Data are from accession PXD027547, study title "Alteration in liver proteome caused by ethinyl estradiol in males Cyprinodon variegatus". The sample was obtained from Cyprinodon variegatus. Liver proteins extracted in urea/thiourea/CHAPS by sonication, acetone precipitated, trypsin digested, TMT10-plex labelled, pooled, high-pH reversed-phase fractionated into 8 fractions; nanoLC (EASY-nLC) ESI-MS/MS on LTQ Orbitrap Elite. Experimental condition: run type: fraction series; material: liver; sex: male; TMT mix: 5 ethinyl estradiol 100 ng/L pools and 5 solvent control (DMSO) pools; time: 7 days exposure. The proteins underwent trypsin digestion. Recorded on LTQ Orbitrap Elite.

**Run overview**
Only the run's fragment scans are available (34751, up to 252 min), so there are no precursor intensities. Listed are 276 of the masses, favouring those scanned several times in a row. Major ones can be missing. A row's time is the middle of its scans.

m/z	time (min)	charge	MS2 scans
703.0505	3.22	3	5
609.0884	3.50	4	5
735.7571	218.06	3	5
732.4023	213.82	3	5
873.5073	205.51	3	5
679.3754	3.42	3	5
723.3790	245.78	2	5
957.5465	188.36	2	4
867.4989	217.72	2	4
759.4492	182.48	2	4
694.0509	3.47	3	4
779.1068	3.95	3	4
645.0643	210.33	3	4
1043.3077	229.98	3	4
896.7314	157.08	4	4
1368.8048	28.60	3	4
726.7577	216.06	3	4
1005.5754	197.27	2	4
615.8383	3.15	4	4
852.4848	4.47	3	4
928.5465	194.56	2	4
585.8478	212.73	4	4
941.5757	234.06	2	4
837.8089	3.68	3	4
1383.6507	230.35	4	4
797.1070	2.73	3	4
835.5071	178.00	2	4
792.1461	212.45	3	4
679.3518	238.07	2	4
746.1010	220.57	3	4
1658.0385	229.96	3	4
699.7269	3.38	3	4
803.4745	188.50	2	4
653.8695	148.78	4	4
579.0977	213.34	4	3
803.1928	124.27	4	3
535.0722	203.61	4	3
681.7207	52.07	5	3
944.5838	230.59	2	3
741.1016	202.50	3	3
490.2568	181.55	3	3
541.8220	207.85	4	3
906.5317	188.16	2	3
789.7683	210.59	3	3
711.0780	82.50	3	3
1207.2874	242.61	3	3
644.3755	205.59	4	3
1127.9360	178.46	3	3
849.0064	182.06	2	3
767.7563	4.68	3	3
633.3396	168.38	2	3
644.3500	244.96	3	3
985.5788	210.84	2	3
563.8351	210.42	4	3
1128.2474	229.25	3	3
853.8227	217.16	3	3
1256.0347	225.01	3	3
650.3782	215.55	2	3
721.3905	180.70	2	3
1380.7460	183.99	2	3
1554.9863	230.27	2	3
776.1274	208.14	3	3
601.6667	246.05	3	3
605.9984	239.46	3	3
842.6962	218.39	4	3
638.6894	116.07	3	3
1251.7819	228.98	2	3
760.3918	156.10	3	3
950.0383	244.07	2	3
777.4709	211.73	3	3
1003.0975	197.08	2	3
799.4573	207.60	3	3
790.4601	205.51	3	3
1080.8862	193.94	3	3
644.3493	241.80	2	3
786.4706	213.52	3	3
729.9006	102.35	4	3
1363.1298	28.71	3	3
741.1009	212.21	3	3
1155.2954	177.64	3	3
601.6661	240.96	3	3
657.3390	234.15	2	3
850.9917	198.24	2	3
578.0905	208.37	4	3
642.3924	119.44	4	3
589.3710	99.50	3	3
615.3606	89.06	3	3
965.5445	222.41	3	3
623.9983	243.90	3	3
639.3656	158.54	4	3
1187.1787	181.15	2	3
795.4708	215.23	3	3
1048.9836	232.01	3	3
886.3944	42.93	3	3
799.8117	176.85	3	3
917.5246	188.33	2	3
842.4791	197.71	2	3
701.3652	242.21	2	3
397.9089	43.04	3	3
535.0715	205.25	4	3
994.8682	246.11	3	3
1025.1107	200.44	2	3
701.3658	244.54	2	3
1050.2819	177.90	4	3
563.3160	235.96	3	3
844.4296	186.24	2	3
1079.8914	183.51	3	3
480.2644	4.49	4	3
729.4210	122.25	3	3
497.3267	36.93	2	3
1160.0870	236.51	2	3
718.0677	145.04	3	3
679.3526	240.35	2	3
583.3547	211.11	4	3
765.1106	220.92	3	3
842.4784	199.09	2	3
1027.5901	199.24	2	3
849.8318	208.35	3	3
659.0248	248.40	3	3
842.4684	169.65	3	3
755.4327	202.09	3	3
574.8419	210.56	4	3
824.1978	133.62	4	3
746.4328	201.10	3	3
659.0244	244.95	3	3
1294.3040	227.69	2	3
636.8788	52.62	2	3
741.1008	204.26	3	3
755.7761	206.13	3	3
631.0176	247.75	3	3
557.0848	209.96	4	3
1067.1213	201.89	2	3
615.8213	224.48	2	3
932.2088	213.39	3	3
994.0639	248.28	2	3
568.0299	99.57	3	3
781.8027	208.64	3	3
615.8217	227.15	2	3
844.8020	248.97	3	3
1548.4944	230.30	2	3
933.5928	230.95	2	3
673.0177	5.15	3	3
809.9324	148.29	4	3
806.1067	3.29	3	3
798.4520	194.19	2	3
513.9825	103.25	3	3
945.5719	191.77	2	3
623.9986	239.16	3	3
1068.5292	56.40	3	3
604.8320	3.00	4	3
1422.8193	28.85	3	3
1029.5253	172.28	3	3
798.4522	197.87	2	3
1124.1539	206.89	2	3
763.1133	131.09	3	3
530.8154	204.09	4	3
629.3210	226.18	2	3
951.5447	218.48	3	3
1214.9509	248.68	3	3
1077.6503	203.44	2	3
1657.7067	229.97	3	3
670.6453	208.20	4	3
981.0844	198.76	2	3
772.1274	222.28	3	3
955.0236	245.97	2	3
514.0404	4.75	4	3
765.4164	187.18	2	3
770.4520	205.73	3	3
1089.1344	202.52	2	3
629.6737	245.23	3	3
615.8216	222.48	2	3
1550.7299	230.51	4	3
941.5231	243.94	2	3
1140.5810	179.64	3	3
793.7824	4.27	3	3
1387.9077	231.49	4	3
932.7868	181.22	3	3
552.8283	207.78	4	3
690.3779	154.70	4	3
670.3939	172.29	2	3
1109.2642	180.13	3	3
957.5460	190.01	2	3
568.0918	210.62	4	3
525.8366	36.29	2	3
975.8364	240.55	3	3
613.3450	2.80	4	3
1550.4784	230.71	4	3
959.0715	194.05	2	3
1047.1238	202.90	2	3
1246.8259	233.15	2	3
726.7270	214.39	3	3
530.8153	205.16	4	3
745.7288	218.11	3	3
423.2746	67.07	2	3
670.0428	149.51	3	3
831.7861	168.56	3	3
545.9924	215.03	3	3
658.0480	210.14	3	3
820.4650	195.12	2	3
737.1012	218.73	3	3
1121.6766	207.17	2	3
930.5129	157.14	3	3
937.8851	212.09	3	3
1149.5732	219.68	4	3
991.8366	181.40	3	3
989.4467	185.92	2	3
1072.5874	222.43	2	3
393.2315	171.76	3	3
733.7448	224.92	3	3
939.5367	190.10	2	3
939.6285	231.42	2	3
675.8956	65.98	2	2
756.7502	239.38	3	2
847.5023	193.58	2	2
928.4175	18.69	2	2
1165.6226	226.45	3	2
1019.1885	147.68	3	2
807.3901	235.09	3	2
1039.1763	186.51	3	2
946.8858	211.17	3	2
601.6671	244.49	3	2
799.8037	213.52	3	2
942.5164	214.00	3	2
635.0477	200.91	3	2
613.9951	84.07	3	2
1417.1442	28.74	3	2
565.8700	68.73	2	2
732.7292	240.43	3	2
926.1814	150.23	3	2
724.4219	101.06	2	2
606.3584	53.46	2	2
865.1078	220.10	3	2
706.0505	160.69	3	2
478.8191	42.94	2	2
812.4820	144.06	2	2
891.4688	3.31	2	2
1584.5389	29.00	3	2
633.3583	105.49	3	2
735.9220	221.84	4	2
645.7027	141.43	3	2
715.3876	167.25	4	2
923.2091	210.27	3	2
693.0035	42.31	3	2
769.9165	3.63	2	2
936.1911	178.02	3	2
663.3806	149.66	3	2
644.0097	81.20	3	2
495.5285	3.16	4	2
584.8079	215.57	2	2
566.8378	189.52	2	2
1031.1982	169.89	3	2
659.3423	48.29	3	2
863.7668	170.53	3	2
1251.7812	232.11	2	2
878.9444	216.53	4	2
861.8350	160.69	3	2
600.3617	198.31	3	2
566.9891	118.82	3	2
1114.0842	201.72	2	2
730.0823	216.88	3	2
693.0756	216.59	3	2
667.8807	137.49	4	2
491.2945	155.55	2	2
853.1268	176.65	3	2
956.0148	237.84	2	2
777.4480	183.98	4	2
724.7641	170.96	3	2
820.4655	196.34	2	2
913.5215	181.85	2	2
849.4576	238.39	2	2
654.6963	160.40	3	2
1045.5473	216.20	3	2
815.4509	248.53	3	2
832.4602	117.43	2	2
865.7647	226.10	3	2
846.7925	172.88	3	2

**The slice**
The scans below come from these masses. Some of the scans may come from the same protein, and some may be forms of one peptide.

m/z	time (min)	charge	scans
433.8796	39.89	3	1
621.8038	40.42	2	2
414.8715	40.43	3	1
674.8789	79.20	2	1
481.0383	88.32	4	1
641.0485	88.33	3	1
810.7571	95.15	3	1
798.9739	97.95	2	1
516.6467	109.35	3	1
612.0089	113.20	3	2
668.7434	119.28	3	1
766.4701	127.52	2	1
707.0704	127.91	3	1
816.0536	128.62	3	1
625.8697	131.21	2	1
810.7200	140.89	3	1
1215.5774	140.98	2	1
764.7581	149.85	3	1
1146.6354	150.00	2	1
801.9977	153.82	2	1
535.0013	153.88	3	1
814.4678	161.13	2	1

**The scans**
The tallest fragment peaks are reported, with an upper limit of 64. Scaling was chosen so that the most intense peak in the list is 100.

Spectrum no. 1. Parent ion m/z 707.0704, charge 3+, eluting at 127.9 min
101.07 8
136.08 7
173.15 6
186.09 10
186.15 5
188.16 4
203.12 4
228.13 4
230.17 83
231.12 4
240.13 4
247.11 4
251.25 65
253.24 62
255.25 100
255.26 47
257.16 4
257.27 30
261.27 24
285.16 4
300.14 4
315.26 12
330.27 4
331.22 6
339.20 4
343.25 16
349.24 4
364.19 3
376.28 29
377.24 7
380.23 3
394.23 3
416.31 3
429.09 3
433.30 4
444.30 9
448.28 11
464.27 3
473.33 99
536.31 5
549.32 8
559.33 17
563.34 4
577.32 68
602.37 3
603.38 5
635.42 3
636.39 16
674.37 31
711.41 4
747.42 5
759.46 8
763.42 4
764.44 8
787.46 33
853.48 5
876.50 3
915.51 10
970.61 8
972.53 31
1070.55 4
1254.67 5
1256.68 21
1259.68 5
Top candidate: [TMT6plex]-FAEPIQGVGGAVQYPK[TMT6plex], 0.99
Protein: Alanine--glyoxylate aminotransferase 2, mitochondrial (A0A3Q2D6X2)
Fragment matches: {"101.07": "Imm-Q", "136.08": "Imm-Y", "186.09": "internal GGA", "228.13": "internal GAV", "230.17": "cleaved tag", "285.16": "internal QGV", "339.20": "internal PIQ", "349.24": "a1+", "376.28": "y1+", "377.24": "b1+", "448.28": "b2+", "473.33": "y2+", "549.32": "a3+", "577.32": "b3+", "636.39": "y3+", "674.37": "b4+", "747.42": "y4-NH3+", "759.46": "a5+", "787.46": "b5+", "915.51": "b6+", "972.53": "b7+", "1256.68": "b11+"}

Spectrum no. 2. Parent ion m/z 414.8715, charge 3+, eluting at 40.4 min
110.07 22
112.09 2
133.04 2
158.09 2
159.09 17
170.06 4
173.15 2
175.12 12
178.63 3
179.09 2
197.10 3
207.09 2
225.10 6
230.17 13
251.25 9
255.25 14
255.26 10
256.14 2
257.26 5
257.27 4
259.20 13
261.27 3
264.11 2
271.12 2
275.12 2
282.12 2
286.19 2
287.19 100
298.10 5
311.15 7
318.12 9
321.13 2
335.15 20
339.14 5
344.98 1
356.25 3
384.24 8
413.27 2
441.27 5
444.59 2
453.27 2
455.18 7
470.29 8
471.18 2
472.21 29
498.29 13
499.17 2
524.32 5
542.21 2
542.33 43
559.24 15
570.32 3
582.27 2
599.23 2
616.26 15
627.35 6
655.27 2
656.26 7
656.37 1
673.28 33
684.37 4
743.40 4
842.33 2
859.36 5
Top candidate: [TMT6plex]-GPWGGSHC[Carbamidomethyl]R, 0.99
Protein: Alanine--glyoxylate aminotransferase 2, mitochondrial (A0A3Q2D6X2)
Fragment matches: {"110.07": "Imm-H", "112.09": "Imm-R-NH3", "133.04": "Imm-C(cam)", "158.09": "y1-NH3+", "159.09": "Imm-W", "175.12": "y1+", "225.10": "y6+++", "230.17": "cleaved tag", "259.20": "a1+", "264.11": "internal GSH-H2O", "271.12": "y4-H2O++", "282.12": "internal GSH", "287.19": "b1+", "298.10": "internal HC[Carbamidomethyl]", "318.12": "y2-NH3+", "335.15": "y2+", "339.14": "internal GGSH", "356.25": "a2+", "384.24": "b2+", "455.18": "y3-NH3+", "472.21": "y3+", "542.21": "y4-NH3+", "542.33": "a3+", "559.24": "y4+", "570.32": "b3+", "599.23": "y5-NH3+", "616.26": "y5+", "627.35": "b4+", "655.27": "y6-H2O+", "656.26": "y6-NH3+", "656.37": "a5+", "673.28": "y6+", "684.37": "b5+", "842.33": "y7-NH3+", "859.36": "y7+"}

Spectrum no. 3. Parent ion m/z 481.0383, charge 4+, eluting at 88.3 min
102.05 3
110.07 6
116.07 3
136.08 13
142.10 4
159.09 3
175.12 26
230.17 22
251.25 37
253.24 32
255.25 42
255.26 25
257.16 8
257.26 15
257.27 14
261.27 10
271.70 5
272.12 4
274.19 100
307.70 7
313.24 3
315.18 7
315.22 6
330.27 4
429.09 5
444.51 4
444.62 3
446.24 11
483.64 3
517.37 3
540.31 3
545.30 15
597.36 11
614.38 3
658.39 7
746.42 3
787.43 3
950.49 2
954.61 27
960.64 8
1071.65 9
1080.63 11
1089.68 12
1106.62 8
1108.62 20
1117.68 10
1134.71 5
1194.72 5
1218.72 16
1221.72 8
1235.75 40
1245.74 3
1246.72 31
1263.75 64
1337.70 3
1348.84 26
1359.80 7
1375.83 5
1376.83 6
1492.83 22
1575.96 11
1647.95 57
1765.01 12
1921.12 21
Top candidate: [TMT6plex]-LRDK[TMT6plex]YEIVGDVR, 0.99
Protein: Alanine--glyoxylate aminotransferase 2, mitochondrial (A0A3Q2D6X2)
Fragment matches: {"102.05": "Imm-E", "136.08": "Imm-Y", "175.12": "y1+", "230.17": "cleaved tag", "257.16": "y2-NH3+", "272.12": "internal VGD", "274.19": "y2+", "307.70": "b3++", "446.24": "y4+", "545.30": "y5+", "597.36": "b3-NH3+", "614.38": "b3+", "658.39": "y6+", "787.43": "y7+", "950.49": "y8+", "954.61": "b4-NH3+", "1117.68": "b5-NH3+", "1134.71": "b5+", "1235.75": "a6+", "1245.74": "b6-H2O+", "1246.72": "b6-NH3+", "1263.75": "b6+", "1348.84": "a7+", "1359.80": "b7-NH3+", "1376.83": "b7+", "1647.95": "b10+", "1921.12": "precursor+"}

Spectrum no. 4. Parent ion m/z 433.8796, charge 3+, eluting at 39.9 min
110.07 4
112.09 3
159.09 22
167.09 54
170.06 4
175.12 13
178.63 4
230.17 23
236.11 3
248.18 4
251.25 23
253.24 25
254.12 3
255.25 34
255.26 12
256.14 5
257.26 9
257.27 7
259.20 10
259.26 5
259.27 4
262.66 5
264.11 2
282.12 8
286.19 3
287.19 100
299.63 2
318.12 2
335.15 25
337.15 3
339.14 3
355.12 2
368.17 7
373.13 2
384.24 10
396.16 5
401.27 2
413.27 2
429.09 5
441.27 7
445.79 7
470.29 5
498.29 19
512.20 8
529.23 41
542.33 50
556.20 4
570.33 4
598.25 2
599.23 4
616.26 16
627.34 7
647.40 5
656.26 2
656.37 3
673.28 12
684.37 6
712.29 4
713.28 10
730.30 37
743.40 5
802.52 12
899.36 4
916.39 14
Relative to scan 2, this peptide measures about 57.02 Da heavier. Shared peaks include scan 2's b1+, b2+, b3+, b4+, b5+, y1+ and y2+. Shifted by that mass: scan 2's y3+ to 529.23, y4+ to 616.26, y5+ to 673.28, y6+ to 730.30, y7+ to 916.39.
Top candidate: [TMT6plex]-GPWGGSH[Carbamidomethyl]C[Carbamidomethyl]R, 0.90
Protein: Alanine--glyoxylate aminotransferase 2, mitochondrial (A0A3Q2D6X2)
Fragment matches: {"110.07": "Imm-H", "112.09": "Imm-R-NH3", "159.09": "Imm-W", "175.12": "y1+", "230.17": "cleaved tag", "254.12": "internal SH[Carbamidomethyl]-CO", "259.20": "a1+", "264.11": "internal SH[Carbamidomethyl]-H2O", "282.12": "internal SH[Carbamidomethyl]", "287.19": "b1+", "299.63": "y4-H2O++", "318.12": "y2-NH3+", "335.15": "y2+", "337.15": "y5++", "339.14": "internal GSH[Carbamidomethyl]", "355.12": "internal H[Carbamidomethyl]C[Carbamidomethyl]", "384.24": "b2+", "396.16": "internal GGSH[Carbamidomethyl]", "512.20": "y3-NH3+", "529.23": "y3+", "542.33": "a3+", "570.33": "b3+", "598.25": "y4-H2O+", "599.23": "y4-NH3+", "616.26": "y4+", "627.34": "b4+", "656.26": "y5-NH3+", "656.37": "a5+", "673.28": "y5+", "684.37": "b5+", "712.29": "y6-H2O+", "713.28": "y6-NH3+", "730.30": "y6+", "899.36": "y7-NH3+", "916.39": "y7+"}

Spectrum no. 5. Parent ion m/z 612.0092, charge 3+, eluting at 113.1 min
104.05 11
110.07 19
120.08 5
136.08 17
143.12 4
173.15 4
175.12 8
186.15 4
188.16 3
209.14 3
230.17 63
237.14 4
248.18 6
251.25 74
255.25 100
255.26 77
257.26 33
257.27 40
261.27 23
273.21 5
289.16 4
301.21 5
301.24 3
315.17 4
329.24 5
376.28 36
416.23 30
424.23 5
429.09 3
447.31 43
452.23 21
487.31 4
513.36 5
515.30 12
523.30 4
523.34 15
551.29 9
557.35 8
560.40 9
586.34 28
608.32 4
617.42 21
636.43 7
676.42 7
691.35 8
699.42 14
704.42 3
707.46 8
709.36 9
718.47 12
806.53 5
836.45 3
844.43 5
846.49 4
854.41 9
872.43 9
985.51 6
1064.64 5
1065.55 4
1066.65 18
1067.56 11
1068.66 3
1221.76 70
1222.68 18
Top candidate: NSLHVGTYLMTGLAK[TMT6plex], 0.99
Protein: Alanine--glyoxylate aminotransferase 2, mitochondrial (A0A3Q2D6X2)
Fragment matches: {"104.05": "Imm-M", "110.07": "Imm-H", "136.08": "Imm-Y", "230.17": "cleaved tag", "315.17": "b3+", "376.28": "y1+", "424.23": "a4+", "447.31": "y2+", "452.23": "b4+", "523.30": "a5+", "551.29": "b5+", "560.40": "y3+", "608.32": "b6+", "617.42": "y4+", "691.35": "b7-H2O+", "709.36": "b7+", "718.47": "y5+", "844.43": "a8+", "854.41": "b8-H2O+", "872.43": "b8+", "985.51": "b9+"}

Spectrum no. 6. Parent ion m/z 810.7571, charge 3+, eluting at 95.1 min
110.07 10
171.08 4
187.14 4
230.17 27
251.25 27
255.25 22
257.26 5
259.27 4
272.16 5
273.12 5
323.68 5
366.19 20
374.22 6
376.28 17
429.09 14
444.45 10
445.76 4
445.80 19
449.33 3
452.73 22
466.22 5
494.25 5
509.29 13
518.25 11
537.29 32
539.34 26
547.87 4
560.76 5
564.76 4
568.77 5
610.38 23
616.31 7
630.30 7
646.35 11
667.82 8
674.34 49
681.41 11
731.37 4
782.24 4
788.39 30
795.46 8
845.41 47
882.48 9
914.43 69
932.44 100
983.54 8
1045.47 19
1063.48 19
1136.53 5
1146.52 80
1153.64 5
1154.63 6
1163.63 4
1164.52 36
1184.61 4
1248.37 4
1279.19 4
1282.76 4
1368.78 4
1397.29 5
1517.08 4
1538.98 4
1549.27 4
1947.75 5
Top candidate: [TMT6plex]-GSYHGGGSMTIGLTSNAAYK[TMT6plex], 0.99
Protein: Alanine--glyoxylate aminotransferase 2, mitochondrial (A0A3Q2D6X2)
Fragment matches: {"110.07": "Imm-H", "230.17": "cleaved tag", "272.16": "internal TIG", "273.12": "internal SNA", "366.19": "b5++", "374.22": "b2+", "376.28": "y1+", "509.29": "a3+", "537.29": "b3+", "539.34": "y2+", "610.38": "y3+", "630.30": "b11-H2O++", "646.35": "a4+", "667.82": "b12++", "674.34": "b4+", "681.41": "y4+", "731.37": "b5+", "788.39": "b6+", "795.46": "y5+", "845.41": "b7+", "882.48": "y6+", "914.43": "b8-H2O+", "932.44": "b8+", "983.54": "y7+", "1045.47": "b9-H2O+", "1063.48": "b9+", "1136.53": "a10+", "1146.52": "b10-H2O+", "1153.64": "y9+", "1164.52": "b10+"}

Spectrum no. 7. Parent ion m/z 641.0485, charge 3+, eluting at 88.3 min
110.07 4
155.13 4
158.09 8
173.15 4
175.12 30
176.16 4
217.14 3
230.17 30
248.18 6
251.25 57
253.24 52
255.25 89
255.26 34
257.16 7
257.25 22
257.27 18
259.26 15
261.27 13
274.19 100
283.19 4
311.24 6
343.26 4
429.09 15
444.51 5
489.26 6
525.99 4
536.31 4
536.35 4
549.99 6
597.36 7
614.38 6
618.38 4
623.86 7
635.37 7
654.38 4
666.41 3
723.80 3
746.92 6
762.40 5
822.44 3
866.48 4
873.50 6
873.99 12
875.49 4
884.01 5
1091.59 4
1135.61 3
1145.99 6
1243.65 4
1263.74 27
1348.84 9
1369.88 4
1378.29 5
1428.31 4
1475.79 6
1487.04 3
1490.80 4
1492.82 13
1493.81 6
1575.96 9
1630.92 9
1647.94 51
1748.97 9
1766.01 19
The same neutral mass as scan 3, at another charge and at about the same time. Shared peaks include that scan's b3+, b6+, b10+, y1+ and y2+.
Top candidate: [TMT6plex]-LRDK[TMT6plex]YEIVGDVR, 0.90
Protein: Alanine--glyoxylate aminotransferase 2, mitochondrial (A0A3Q2D6X2)
Fragment matches: {"158.09": "y1-NH3+", "175.12": "y1+", "230.17": "cleaved tag", "257.16": "y2-NH3+", "274.19": "y2+", "343.26": "b1+", "597.36": "b3-NH3+", "614.38": "b3+", "623.86": "b6-NH3++", "635.37": "precursor-NH3+++", "654.38": "y9++", "1263.74": "b6+", "1630.92": "b10-NH3+", "1647.94": "b10+"}

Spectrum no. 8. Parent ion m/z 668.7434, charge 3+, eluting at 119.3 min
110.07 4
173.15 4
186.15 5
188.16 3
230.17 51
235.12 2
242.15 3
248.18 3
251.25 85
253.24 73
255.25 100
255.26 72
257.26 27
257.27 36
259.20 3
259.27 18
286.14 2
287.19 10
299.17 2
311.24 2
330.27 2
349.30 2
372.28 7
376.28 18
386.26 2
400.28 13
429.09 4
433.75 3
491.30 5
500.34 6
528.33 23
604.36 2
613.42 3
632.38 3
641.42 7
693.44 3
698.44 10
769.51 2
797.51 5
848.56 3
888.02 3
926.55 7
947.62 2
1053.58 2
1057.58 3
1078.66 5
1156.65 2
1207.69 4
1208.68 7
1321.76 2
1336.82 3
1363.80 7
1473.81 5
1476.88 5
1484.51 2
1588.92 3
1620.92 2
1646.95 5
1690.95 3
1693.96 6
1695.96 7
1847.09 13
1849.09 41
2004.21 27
Top candidate: [TMT6plex]-GLQIGVEMVK[TMT6plex]DK[TMT6plex], 0.99
Protein: Alanine--glyoxylate aminotransferase 2, mitochondrial (A0A3Q2D6X2)
Fragment matches: {"230.17": "cleaved tag", "259.20": "a1+", "287.19": "b1+", "372.28": "a2+", "376.28": "y1+", "400.28": "b2+", "491.30": "y2+", "500.34": "a3+", "528.33": "b3+", "604.36": "y6++", "613.42": "a4+", "641.42": "b4+", "698.44": "b5+", "769.51": "a6+", "797.51": "b6+", "848.56": "y3+", "926.55": "b7+", "947.62": "y4+", "1057.58": "b8+", "1078.66": "y5+", "1156.65": "b9+", "1363.80": "y8+", "1476.88": "y9+", "2004.21": "precursor+"}

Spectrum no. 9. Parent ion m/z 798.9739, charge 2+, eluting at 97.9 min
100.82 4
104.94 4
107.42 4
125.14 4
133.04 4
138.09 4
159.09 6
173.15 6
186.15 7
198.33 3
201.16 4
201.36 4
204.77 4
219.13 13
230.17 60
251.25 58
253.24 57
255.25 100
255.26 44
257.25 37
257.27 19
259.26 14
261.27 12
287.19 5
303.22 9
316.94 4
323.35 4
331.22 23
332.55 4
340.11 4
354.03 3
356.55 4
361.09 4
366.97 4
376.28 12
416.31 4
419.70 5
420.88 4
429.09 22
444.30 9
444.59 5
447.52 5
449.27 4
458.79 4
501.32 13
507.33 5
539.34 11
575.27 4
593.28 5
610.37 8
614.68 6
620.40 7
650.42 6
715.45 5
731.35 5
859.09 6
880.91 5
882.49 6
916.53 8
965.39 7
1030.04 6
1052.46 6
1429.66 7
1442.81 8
Against scan 6, the neutral mass is about 833.32 Da lighter. The peaks in common include that scan's y1+, y2+, y3+ and y6+.
Top candidate: [TMT6plex]-TIGLTSNAAYK[TMT6plex], 0.90
Protein: Alanine--glyoxylate aminotransferase 2, mitochondrial (A0A3Q2D6X2)
Fragment matches: {"230.17": "cleaved tag", "303.22": "a1+", "331.22": "b1+", "376.28": "y1+", "416.31": "a2+", "444.30": "b2+", "501.32": "b3+", "539.34": "y2+", "610.37": "y3+", "715.45": "b5+", "882.49": "y6+", "916.53": "b7+"}

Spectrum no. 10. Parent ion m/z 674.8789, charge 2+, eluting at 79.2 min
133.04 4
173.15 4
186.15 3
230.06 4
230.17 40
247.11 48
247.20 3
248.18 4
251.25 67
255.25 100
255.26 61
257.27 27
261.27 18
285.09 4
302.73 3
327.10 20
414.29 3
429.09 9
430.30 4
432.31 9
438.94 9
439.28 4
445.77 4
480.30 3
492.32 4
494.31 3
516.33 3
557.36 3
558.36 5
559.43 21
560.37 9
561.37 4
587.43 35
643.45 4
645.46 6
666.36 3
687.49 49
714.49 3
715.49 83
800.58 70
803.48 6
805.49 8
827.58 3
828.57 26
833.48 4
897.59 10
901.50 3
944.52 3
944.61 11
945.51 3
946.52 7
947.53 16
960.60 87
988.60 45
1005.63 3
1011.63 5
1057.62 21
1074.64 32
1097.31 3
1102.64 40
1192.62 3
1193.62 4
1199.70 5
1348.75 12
Top candidate: [TMT6plex]-K[TMT6plex]QIC[Carbamidomethyl]NPM, 0.95
Protein: Alanine--glyoxylate aminotransferase 2, mitochondrial (A0A3Q2D6X2)
Fragment matches: {"133.04": "Imm-C(cam)", "230.17": "cleaved tag", "247.11": "y2+", "559.43": "a1+", "587.43": "b1+", "666.36": "precursor-NH3++", "687.49": "a2+", "715.49": "b2+", "800.58": "a3+", "828.57": "b3+", "960.60": "a4+", "988.60": "b4+", "1102.64": "b5+", "1199.70": "b6+", "1348.75": "precursor+"}

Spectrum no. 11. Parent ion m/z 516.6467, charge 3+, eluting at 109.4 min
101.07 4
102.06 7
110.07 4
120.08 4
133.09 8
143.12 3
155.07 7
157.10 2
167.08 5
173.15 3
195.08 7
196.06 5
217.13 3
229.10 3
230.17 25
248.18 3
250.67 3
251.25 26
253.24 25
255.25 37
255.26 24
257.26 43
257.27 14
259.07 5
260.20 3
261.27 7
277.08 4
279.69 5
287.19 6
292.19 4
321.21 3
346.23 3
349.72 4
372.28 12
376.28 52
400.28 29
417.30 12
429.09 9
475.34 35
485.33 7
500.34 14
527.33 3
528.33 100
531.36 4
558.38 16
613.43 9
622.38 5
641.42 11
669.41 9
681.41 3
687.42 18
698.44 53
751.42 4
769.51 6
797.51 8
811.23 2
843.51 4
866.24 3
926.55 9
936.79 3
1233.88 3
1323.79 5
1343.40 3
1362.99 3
Against scan 8, this peptide measures about 456.29 Da lighter. Recurring here: scan 8's b1+, b2+, b3+, b4+, b5+, b6+, b7+ and y1+. Moved by the same mass: scan 8's y5+ to 622.38 (y3+ here).
Top candidate: [TMT6plex]-GLQIGVEM[Oxidation]VK[TMT6plex], 0.99
Protein: Alanine--glyoxylate aminotransferase 2, mitochondrial (A0A3Q2D6X2)
Fragment matches: {"101.07": "Imm-Q", "102.06": "Imm-E", "157.10": "internal GV", "230.17": "cleaved tag", "259.07": "internal EM[Oxidation]-H2O", "277.08": "internal EM[Oxidation]", "287.19": "b1+", "372.28": "a2+", "376.28": "y1+", "400.28": "b2+", "475.34": "y2+", "500.34": "a3+", "528.33": "b3+", "558.38": "y3-CH4SO+", "613.43": "a4+", "622.38": "y3+", "641.42": "b4+", "681.41": "b5-NH3+", "687.42": "y4-CH4SO+", "698.44": "b5+", "751.42": "y4+", "769.51": "a6+", "797.51": "b6+", "843.51": "y6-CH4SO+", "926.55": "b7+"}

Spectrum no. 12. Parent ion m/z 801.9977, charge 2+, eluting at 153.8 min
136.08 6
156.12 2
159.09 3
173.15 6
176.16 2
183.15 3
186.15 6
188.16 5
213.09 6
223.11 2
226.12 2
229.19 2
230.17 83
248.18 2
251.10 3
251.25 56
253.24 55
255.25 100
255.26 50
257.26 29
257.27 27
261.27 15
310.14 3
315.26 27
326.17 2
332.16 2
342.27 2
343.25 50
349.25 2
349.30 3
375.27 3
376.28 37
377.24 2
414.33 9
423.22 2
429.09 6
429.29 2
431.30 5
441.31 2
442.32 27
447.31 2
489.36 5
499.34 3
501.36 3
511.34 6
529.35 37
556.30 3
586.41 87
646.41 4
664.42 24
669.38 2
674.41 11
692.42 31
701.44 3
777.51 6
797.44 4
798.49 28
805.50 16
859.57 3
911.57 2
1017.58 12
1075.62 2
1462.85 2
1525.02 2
Top candidate: [TMT6plex]-LVSYLPDPLK[TMT6plex], 0.99
Protein: Alanine--glyoxylate aminotransferase 2, mitochondrial (A0A3Q2D6X2)
Fragment matches: {"136.08": "Imm-Y", "213.09": "internal PD", "223.11": "internal SY-CO", "230.17": "cleaved tag", "251.10": "internal SY", "310.14": "internal PDP", "315.26": "a1+", "326.17": "internal LPD", "343.25": "b1+", "376.28": "y1+", "414.33": "a2+", "423.22": "internal LPDP", "442.32": "b2+", "489.36": "y2+", "501.36": "a3+", "511.34": "b3-H2O+", "529.35": "b3+", "586.41": "y3+", "664.42": "a4+", "674.41": "b4-H2O+", "692.42": "b4+", "701.44": "y4+", "777.51": "a5+", "798.49": "y5+", "805.50": "b5+", "911.57": "y6+", "1017.58": "b7+"}

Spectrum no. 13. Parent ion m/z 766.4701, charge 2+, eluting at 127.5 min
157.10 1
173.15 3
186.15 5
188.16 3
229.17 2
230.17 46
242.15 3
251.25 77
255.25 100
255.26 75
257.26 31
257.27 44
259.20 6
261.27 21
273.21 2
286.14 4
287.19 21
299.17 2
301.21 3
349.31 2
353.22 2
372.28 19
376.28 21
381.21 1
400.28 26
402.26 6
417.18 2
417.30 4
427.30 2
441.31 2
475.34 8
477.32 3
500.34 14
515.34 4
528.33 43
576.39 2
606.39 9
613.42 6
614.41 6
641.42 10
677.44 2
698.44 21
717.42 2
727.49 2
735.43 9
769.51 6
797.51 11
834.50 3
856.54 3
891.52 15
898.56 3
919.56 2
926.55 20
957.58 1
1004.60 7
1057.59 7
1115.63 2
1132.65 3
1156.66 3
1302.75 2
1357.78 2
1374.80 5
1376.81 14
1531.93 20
Compared with scan 11, this peptide measures about 15.99 Da lighter. The peaks in common include that scan's b2+, b3+, b4+, b5+, b6+, b7+, y1+ and y2+. Moved by the same mass: scan 11's y3+ to 606.39, y4+ to 735.43.
Top candidate: [TMT6plex]-GLQIGVEMVK[TMT6plex], 0.99
Protein: Alanine--glyoxylate aminotransferase 2, mitochondrial (A0A3Q2D6X2)
Fragment matches: {"230.17": "cleaved tag", "259.20": "a1+", "286.14": "internal GVE", "287.19": "b1+", "299.17": "internal QIG", "372.28": "a2+", "376.28": "y1+", "400.28": "b2+", "417.18": "internal GVEM", "475.34": "y2+", "500.34": "a3+", "528.33": "b3+", "606.39": "y3+", "613.42": "a4+", "641.42": "b4+", "698.44": "b5+", "717.42": "y4-H2O+", "735.43": "y4+", "769.51": "a6+", "797.51": "b6+", "834.50": "y5+", "891.52": "y6+", "898.56": "a7+", "926.55": "b7+", "1004.60": "y7+", "1057.59": "b8+", "1115.63": "y8-NH3+", "1156.66": "b9+", "1531.93": "precursor+"}

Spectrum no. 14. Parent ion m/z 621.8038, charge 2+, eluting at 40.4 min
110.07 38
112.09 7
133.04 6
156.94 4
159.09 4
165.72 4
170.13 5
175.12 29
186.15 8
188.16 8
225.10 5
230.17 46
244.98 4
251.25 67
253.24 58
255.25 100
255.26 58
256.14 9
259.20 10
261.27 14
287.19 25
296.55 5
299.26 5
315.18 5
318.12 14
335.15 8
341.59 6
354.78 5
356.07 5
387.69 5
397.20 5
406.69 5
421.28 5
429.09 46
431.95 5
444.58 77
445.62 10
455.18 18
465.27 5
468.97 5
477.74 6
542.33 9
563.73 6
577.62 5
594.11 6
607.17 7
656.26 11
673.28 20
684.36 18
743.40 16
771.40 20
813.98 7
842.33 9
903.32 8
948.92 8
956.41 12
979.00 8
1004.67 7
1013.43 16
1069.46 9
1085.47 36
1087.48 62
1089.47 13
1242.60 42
The same neutral mass as scan 2, at another charge and at about the same time. Shared peaks include that scan's b1+, b5+, y1+, y2+ and y6+.
Top candidate: [TMT6plex]-GPWGGSHC[Carbamidomethyl]R, 0.99
Protein: Alanine--glyoxylate aminotransferase 2, mitochondrial (A0A3Q2D6X2)
Fragment matches: {"110.07": "Imm-H", "112.09": "Imm-R-NH3", "133.04": "Imm-C(cam)", "159.09": "Imm-W", "175.12": "y1+", "230.17": "cleaved tag", "259.20": "a1+", "287.19": "b1+", "318.12": "y2-NH3+", "335.15": "y2+", "455.18": "y3-NH3+", "542.33": "a3+", "656.26": "y6-NH3+", "673.28": "y6+", "684.36": "b5+", "743.40": "a6+", "771.40": "b6+", "842.33": "y7-NH3+", "956.41": "y8+", "1242.60": "precursor+"}

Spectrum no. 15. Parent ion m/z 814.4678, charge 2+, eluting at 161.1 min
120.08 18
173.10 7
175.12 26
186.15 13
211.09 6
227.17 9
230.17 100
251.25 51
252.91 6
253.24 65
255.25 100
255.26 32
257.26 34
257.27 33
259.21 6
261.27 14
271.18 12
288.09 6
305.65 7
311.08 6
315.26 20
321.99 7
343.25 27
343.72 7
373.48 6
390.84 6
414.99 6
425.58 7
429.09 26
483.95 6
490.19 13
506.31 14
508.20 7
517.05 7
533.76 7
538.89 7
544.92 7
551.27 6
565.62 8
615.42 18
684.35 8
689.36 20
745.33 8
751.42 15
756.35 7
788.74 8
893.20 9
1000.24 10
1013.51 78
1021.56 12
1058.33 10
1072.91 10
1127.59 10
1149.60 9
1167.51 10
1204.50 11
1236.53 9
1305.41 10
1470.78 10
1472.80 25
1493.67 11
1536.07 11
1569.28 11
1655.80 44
Top candidate: [TMT6plex]-LYTGSFDIITLR, 0.99
Protein: Alanine--glyoxylate aminotransferase 2, mitochondrial (A0A3Q2D6X2)
Fragment matches: {"120.08": "Imm-F", "175.12": "y1+", "230.17": "cleaved tag", "271.18": "y2-NH3+", "315.26": "a1+", "343.25": "b1+", "506.31": "b2+", "615.42": "y5+", "751.42": "b5+", "1013.51": "b7+", "1021.56": "y9+"}

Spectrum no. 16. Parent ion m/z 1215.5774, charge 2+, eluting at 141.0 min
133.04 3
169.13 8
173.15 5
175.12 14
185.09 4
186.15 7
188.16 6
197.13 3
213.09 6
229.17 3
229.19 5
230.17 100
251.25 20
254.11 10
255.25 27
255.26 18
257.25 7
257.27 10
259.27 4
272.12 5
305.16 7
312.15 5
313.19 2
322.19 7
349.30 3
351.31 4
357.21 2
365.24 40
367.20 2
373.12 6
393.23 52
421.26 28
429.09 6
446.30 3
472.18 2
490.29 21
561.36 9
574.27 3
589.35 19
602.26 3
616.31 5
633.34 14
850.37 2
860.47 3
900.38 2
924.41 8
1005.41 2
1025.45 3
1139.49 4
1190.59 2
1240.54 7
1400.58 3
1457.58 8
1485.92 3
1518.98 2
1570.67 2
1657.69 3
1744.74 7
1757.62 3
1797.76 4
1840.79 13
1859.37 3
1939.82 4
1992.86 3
Top candidate: [TMT6plex]-YPVPSSLGC[Carbamidomethyl]TNTMC[Carbamidomethyl]PDVFR, 0.99
Protein: Alanine--glyoxylate aminotransferase 2, mitochondrial (A0A3Q2D6X2)
Fragment matches: {"133.04": "Imm-C(cam)", "169.13": "internal PV-CO", "175.12": "y1+", "185.09": "internal PS", "197.13": "internal PV", "213.09": "internal PD", "230.17": "cleaved tag", "254.11": "internal PSS-H2O", "272.12": "internal PSS", "305.16": "y2-NH3+", "312.15": "internal PDV", "322.19": "y2+", "365.24": "a1+", "373.12": "internal C[Carbamidomethyl]PD", "393.23": "b1+", "421.26": "y3+", "472.18": "internal C[Carbamidomethyl]PDV", "490.29": "b2+", "561.36": "a3+", "589.35": "b3+", "602.26": "internal PSSLGC[Carbamidomethyl]", "616.31": "y5-NH3+", "633.34": "y5+", "860.47": "b6+", "924.41": "y7+", "1025.45": "y8+", "1139.49": "y9+", "1240.54": "y10+", "1400.58": "y11+", "1570.67": "y13+", "1744.74": "y15+", "1992.86": "b16-NH3+"}

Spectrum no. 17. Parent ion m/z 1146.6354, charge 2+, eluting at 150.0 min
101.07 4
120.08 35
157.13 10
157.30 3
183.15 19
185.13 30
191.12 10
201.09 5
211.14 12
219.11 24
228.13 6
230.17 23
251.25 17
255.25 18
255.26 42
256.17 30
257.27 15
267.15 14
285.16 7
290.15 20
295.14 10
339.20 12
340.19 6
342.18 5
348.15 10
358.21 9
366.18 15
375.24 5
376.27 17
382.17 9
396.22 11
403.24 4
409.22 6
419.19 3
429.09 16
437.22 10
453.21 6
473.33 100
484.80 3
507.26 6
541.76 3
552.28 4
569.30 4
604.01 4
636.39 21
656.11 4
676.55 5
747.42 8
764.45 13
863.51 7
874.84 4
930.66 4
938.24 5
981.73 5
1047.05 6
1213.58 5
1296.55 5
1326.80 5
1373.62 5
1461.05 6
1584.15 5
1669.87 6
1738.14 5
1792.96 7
Relative to scan 1, the neutral mass is about 173.07 Da heavier. Shared peaks include that scan's y1+, y2+ and y3+.
Top candidate: IAAFFAEPIQGVGGAVQYPK[TMT6plex], 0.90
Protein: Alanine--glyoxylate aminotransferase 2, mitochondrial (A0A3Q2D6X2)
Fragment matches: {"101.07": "Imm-Q", "120.08": "Imm-F", "157.13": "a2+", "185.13": "b2+", "228.13": "internal GAV", "230.17": "cleaved tag", "256.17": "b3+", "285.16": "internal QGV", "290.15": "internal AAF", "339.20": "internal PIQ", "340.19": "internal EPI", "342.18": "internal QGVG", "348.15": "internal FAE", "366.18": "internal AFF", "375.24": "a4+", "376.27": "y1+", "396.22": "internal PIQG", "403.24": "b4+", "437.22": "internal AAFF", "473.33": "y2+", "636.39": "y3+", "747.42": "y4-NH3+", "764.45": "y4+", "863.51": "y5+"}

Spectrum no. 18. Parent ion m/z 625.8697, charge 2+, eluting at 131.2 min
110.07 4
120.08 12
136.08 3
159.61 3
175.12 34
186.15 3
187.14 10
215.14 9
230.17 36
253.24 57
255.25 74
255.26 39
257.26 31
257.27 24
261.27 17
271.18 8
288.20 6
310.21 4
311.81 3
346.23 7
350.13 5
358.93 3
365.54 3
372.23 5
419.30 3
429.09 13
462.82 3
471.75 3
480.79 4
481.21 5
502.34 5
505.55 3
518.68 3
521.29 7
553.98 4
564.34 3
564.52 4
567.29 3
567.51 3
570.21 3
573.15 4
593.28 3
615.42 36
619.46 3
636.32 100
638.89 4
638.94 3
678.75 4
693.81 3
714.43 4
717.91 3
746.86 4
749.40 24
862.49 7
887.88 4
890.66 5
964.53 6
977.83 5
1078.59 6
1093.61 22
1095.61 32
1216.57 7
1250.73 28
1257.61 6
Relative to scan 15, this peptide measures about 377.20 Da lighter. The peaks in common include scan 15's y1+ and y5+. Moved by the same mass: scan 15's b7+ to 636.32 (b4+ here).
Top candidate: [TMT6plex]-GSFDIITLR, 0.99
Protein: Alanine--glyoxylate aminotransferase 2, mitochondrial (A0A3Q2D6X2)
Fragment matches: {"120.08": "Imm-F", "175.12": "y1+", "230.17": "cleaved tag", "271.18": "y2-NH3+", "288.20": "y2+", "346.23": "a2+", "350.13": "internal SFD", "372.23": "y3-NH3+", "502.34": "y4+", "521.29": "b3+", "615.42": "y5+", "636.32": "b4+", "749.40": "b5+", "862.49": "b6+", "1250.73": "precursor+"}

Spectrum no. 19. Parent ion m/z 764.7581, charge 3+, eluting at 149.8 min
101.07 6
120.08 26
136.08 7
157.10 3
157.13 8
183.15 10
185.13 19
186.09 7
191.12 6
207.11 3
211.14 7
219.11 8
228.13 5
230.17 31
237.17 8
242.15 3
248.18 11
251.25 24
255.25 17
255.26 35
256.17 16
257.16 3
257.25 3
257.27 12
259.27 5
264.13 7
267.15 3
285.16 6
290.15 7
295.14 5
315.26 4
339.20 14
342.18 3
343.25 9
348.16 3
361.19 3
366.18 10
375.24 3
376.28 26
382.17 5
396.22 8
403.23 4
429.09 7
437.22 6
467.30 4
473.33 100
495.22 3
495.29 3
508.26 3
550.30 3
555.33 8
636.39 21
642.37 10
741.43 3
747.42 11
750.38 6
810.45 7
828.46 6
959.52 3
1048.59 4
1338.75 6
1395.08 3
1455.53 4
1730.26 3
Same neutral mass as scan 17, at another charge and at about the same time. Recurring here: that scan's b2+, b3+, b4+, y1+, y2+ and y3+.
Top candidate: IAAFFAEPIQGVGGAVQYPK[TMT6plex], 0.90
Protein: Alanine--glyoxylate aminotransferase 2, mitochondrial (A0A3Q2D6X2)
Fragment matches: {"101.07": "Imm-Q", "120.08": "Imm-F", "136.08": "Imm-Y", "157.10": "internal GV", "157.13": "a2+", "183.15": "internal PI-CO", "185.13": "b2+", "186.09": "internal QG", "191.12": "internal AF-CO", "211.14": "internal PI", "219.11": "internal AF", "228.13": "internal VQ", "230.17": "cleaved tag", "237.17": "y2++", "242.15": "internal IQ", "256.17": "b3+", "267.15": "internal FF-CO", "285.16": "internal QGV", "290.15": "internal AAF", "295.14": "internal FF", "339.20": "internal PIQ", "342.18": "internal QGVG", "348.16": "internal FAE", "366.18": "internal AFF", "375.24": "a4+", "376.28": "y1+", "396.22": "internal PIQG", "403.23": "b4+", "437.22": "internal AAFF", "473.33": "y2+", "495.22": "internal FFAE", "495.29": "internal PIQGV", "550.30": "b5+", "636.39": "y3+", "747.42": "y4-NH3+", "750.38": "b7+", "1048.59": "y8+"}

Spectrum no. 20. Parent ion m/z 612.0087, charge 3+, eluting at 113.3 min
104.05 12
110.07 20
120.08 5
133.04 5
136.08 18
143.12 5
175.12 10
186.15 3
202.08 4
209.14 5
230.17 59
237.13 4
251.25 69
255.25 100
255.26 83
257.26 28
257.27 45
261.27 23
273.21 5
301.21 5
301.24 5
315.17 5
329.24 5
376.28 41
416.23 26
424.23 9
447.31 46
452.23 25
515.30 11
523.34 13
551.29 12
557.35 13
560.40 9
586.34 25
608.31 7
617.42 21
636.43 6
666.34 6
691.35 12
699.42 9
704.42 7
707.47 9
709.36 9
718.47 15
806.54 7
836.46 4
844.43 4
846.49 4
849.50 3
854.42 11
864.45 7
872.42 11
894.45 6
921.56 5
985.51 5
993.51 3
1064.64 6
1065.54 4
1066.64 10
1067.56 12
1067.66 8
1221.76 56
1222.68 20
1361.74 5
The same precursor as scan 5 and at about the same time. Recurring here: scan 5's b7+, b8+, b9+, y1+, y2+, y3+, y4+ and y5+.
Top candidate: NSLHVGTYLMTGLAK[TMT6plex], 0.99
Protein: Alanine--glyoxylate aminotransferase 2, mitochondrial (A0A3Q2D6X2)
Fragment matches: {"104.05": "Imm-M", "110.07": "Imm-H", "136.08": "Imm-Y", "202.08": "b2+", "230.17": "cleaved tag", "315.17": "b3+", "376.28": "y1+", "424.23": "a4+", "447.31": "y2+", "452.23": "b4+", "551.29": "b5+", "560.40": "y3+", "608.31": "b6+", "617.42": "y4+", "691.35": "b7-H2O+", "709.36": "b7+", "718.47": "y5+", "844.43": "a8+", "849.50": "y6+", "854.42": "b8-H2O+", "872.42": "b8+", "985.51": "b9+"}

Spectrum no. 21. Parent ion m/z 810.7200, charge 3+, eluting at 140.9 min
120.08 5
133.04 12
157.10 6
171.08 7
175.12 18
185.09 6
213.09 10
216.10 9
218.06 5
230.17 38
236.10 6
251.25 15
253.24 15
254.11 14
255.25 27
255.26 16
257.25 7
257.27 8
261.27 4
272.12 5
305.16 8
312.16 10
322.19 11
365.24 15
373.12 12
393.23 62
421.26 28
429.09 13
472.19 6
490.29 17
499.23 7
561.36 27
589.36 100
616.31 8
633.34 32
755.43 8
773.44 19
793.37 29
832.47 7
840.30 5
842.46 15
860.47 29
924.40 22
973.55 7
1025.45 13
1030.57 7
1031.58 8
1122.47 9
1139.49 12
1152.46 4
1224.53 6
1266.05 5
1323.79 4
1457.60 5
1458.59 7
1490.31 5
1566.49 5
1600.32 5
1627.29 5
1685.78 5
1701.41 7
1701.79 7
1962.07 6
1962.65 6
The same neutral mass as scan 16, in a different charge state and at about the same time. The peaks in common include that scan's b6+, y1+, y2+, y3+, y5+, y7+, y8+ and y9+.
Top candidate: [TMT6plex]-YPVPSSLGC[Carbamidomethyl]TNTMC[Carbamidomethyl]PDVFR, 0.99
Protein: Alanine--glyoxylate aminotransferase 2, mitochondrial (A0A3Q2D6X2)
Fragment matches: {"120.08": "Imm-F", "133.04": "Imm-C(cam)", "157.10": "internal PS-CO", "175.12": "y1+", "185.09": "internal PS", "213.09": "internal PD", "216.10": "internal TN", "218.06": "internal GC[Carbamidomethyl]", "230.17": "cleaved tag", "254.11": "internal PSS-H2O", "272.12": "internal PSS", "305.16": "y2-NH3+", "312.16": "internal PDV", "322.19": "y2+", "365.24": "a1+", "373.12": "internal C[Carbamidomethyl]PD", "393.23": "b1+", "421.26": "y3+", "472.19": "internal C[Carbamidomethyl]PDV", "490.29": "b2+", "561.36": "a3+", "589.36": "b3+", "616.31": "y5-NH3+", "633.34": "y5+", "755.43": "b5-H2O+", "773.44": "b5+", "793.37": "y6+", "832.47": "a6+", "842.46": "b6-H2O+", "860.47": "b6+", "924.40": "y7+", "973.55": "b7+", "1025.45": "y8+", "1030.57": "b8+", "1031.58": "b8+ iso1", "1122.47": "y9-NH3+", "1139.49": "y9+", "1457.60": "y12+"}

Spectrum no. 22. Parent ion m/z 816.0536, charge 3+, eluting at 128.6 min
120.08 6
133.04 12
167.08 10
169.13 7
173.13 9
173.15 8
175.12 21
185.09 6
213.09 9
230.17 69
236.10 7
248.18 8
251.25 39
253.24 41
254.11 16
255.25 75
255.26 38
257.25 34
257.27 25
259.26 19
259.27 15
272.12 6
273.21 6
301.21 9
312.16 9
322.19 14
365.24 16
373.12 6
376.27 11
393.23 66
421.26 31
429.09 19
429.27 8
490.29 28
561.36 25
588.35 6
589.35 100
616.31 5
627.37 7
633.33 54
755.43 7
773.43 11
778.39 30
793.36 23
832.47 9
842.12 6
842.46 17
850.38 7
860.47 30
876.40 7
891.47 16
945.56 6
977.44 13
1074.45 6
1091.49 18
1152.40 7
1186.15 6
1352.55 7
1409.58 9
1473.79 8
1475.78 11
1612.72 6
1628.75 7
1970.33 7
Against scan 16, this peptide measures about 16.00 Da heavier. Shared peaks include that scan's b1+, b2+, b3+, b6+, y1+, y2+, y3+ and y5+.
Top candidate: [TMT6plex]-YPVPSSLGC[Carbamidomethyl]TNTM[Oxidation]C[Carbamidomethyl]PDVFR, 0.99
Protein: Alanine--glyoxylate aminotransferase 2, mitochondrial (A0A3Q2D6X2)
Fragment matches: {"120.08": "Imm-F", "133.04": "Imm-C(cam)", "175.12": "y1+", "230.17": "cleaved tag", "254.11": "internal PSS-H2O", "272.12": "internal PSS", "312.16": "internal PDV", "322.19": "y2+", "365.24": "a1+", "373.12": "internal C[Carbamidomethyl]PD", "393.23": "b1+", "421.26": "y3+", "490.29": "b2+", "561.36": "a3+", "589.35": "b3+", "616.31": "y5-NH3+", "633.33": "y5+", "755.43": "b5-H2O+", "773.43": "b5+", "793.36": "y6+", "832.47": "a6+", "842.46": "b6-H2O+", "860.47": "b6+", "977.44": "y8-CH4SO+", "1091.49": "y9-CH4SO+", "1409.58": "y12-CH4SO+"}

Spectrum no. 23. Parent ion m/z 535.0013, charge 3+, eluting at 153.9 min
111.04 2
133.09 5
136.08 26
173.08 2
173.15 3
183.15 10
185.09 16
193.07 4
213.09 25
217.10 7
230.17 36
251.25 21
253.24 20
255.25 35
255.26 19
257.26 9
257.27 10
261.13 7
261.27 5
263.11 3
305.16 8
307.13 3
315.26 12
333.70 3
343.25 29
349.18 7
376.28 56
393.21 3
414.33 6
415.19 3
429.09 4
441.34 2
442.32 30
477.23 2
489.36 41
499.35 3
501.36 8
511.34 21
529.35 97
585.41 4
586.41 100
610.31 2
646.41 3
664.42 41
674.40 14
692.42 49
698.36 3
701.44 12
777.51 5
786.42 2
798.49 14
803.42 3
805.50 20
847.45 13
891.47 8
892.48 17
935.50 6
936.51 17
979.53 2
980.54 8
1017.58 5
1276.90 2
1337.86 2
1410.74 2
The same neutral mass as scan 12, at another charge and at about the same time. Recurring here: scan 12's b4+, b5+, b7+, y1+, y2+, y3+, y4+ and y5+.
Top candidate: [TMT6plex]-LVSYLPDPLK[TMT6plex], 0.99
Protein: Alanine--glyoxylate aminotransferase 2, mitochondrial (A0A3Q2D6X2)
Fragment matches: {"136.08": "Imm-Y", "185.09": "internal PD-CO", "213.09": "internal PD", "230.17": "cleaved tag", "315.26": "a1+", "343.25": "b1+", "376.28": "y1+", "414.33": "a2+", "442.32": "b2+", "489.36": "y2+", "501.36": "a3+", "511.34": "b3-H2O+", "529.35": "b3+", "586.41": "y3+", "664.42": "a4+", "674.40": "b4-H2O+", "692.42": "b4+", "701.44": "y4+", "777.51": "a5+", "798.49": "y5+", "805.50": "b5+", "1017.58": "b7+"}

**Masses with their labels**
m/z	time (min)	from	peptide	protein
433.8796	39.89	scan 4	[TMT6plex]-GPWGGSH[Carbamidomethyl]C[Carbamidomethyl]R	Alanine--glyoxylate aminotransferase 2, mitochondrial (A0A3Q2D6X2)
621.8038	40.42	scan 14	[TMT6plex]-GPWGGSHC[Carbamidomethyl]R	Alanine--glyoxylate aminotransferase 2, mitochondrial (A0A3Q2D6X2)
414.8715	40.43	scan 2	[TMT6plex]-GPWGGSHC[Carbamidomethyl]R	Alanine--glyoxylate aminotransferase 2, mitochondrial (A0A3Q2D6X2)
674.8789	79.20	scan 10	[TMT6plex]-K[TMT6plex]QIC[Carbamidomethyl]NPM	Alanine--glyoxylate aminotransferase 2, mitochondrial (A0A3Q2D6X2)
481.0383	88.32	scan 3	[TMT6plex]-LRDK[TMT6plex]YEIVGDVR	Alanine--glyoxylate aminotransferase 2, mitochondrial (A0A3Q2D6X2)
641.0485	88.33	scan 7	[TMT6plex]-LRDK[TMT6plex]YEIVGDVR	Alanine--glyoxylate aminotransferase 2, mitochondrial (A0A3Q2D6X2)
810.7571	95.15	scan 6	[TMT6plex]-GSYHGGGSMTIGLTSNAAYK[TMT6plex]	Alanine--glyoxylate aminotransferase 2, mitochondrial (A0A3Q2D6X2)
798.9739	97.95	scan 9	[TMT6plex]-TIGLTSNAAYK[TMT6plex]	Alanine--glyoxylate aminotransferase 2, mitochondrial (A0A3Q2D6X2)
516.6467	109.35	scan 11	[TMT6plex]-GLQIGVEM[Oxidation]VK[TMT6plex]	Alanine--glyoxylate aminotransferase 2, mitochondrial (A0A3Q2D6X2)
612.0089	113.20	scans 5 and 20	NSLHVGTYLMTGLAK[TMT6plex]	Alanine--glyoxylate aminotransferase 2, mitochondrial (A0A3Q2D6X2)
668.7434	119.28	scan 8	[TMT6plex]-GLQIGVEMVK[TMT6plex]DK[TMT6plex]	Alanine--glyoxylate aminotransferase 2, mitochondrial (A0A3Q2D6X2)
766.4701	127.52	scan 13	[TMT6plex]-GLQIGVEMVK[TMT6plex]	Alanine--glyoxylate aminotransferase 2, mitochondrial (A0A3Q2D6X2)
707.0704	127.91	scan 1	[TMT6plex]-FAEPIQGVGGAVQYPK[TMT6plex]	Alanine--glyoxylate aminotransferase 2, mitochondrial (A0A3Q2D6X2)
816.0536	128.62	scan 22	[TMT6plex]-YPVPSSLGC[Carbamidomethyl]TNTM[Oxidation]C[Carbamidomethyl]PDVFR	Alanine--glyoxylate aminotransferase 2, mitochondrial (A0A3Q2D6X2)
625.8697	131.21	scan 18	[TMT6plex]-GSFDIITLR	Alanine--glyoxylate aminotransferase 2, mitochondrial (A0A3Q2D6X2)
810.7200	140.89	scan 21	[TMT6plex]-YPVPSSLGC[Carbamidomethyl]TNTMC[Carbamidomethyl]PDVFR	Alanine--glyoxylate aminotransferase 2, mitochondrial (A0A3Q2D6X2)
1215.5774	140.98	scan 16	[TMT6plex]-YPVPSSLGC[Carbamidomethyl]TNTMC[Carbamidomethyl]PDVFR	Alanine--glyoxylate aminotransferase 2, mitochondrial (A0A3Q2D6X2)
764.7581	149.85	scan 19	IAAFFAEPIQGVGGAVQYPK[TMT6plex]	Alanine--glyoxylate aminotransferase 2, mitochondrial (A0A3Q2D6X2)
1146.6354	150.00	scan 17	IAAFFAEPIQGVGGAVQYPK[TMT6plex]	Alanine--glyoxylate aminotransferase 2, mitochondrial (A0A3Q2D6X2)
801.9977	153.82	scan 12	[TMT6plex]-LVSYLPDPLK[TMT6plex]	Alanine--glyoxylate aminotransferase 2, mitochondrial (A0A3Q2D6X2)
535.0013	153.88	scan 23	[TMT6plex]-LVSYLPDPLK[TMT6plex]	Alanine--glyoxylate aminotransferase 2, mitochondrial (A0A3Q2D6X2)
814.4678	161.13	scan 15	[TMT6plex]-LYTGSFDIITLR	Alanine--glyoxylate aminotransferase 2, mitochondrial (A0A3Q2D6X2)

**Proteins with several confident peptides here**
- Scans 1, 2, 3, 4, 5, 6, 7, 8, 9, 10, 11, 12, 13, 14, 15, 16, 17, 18, 19, 20, 21, 22 and 23: 14 peptides of Alanine--glyoxylate aminotransferase 2, mitochondrial (A0A3Q2D6X2). These scans cover residues 75-81, 159-168, 189-248, 287-306, 411-437 and 440-451 of its 517 residues.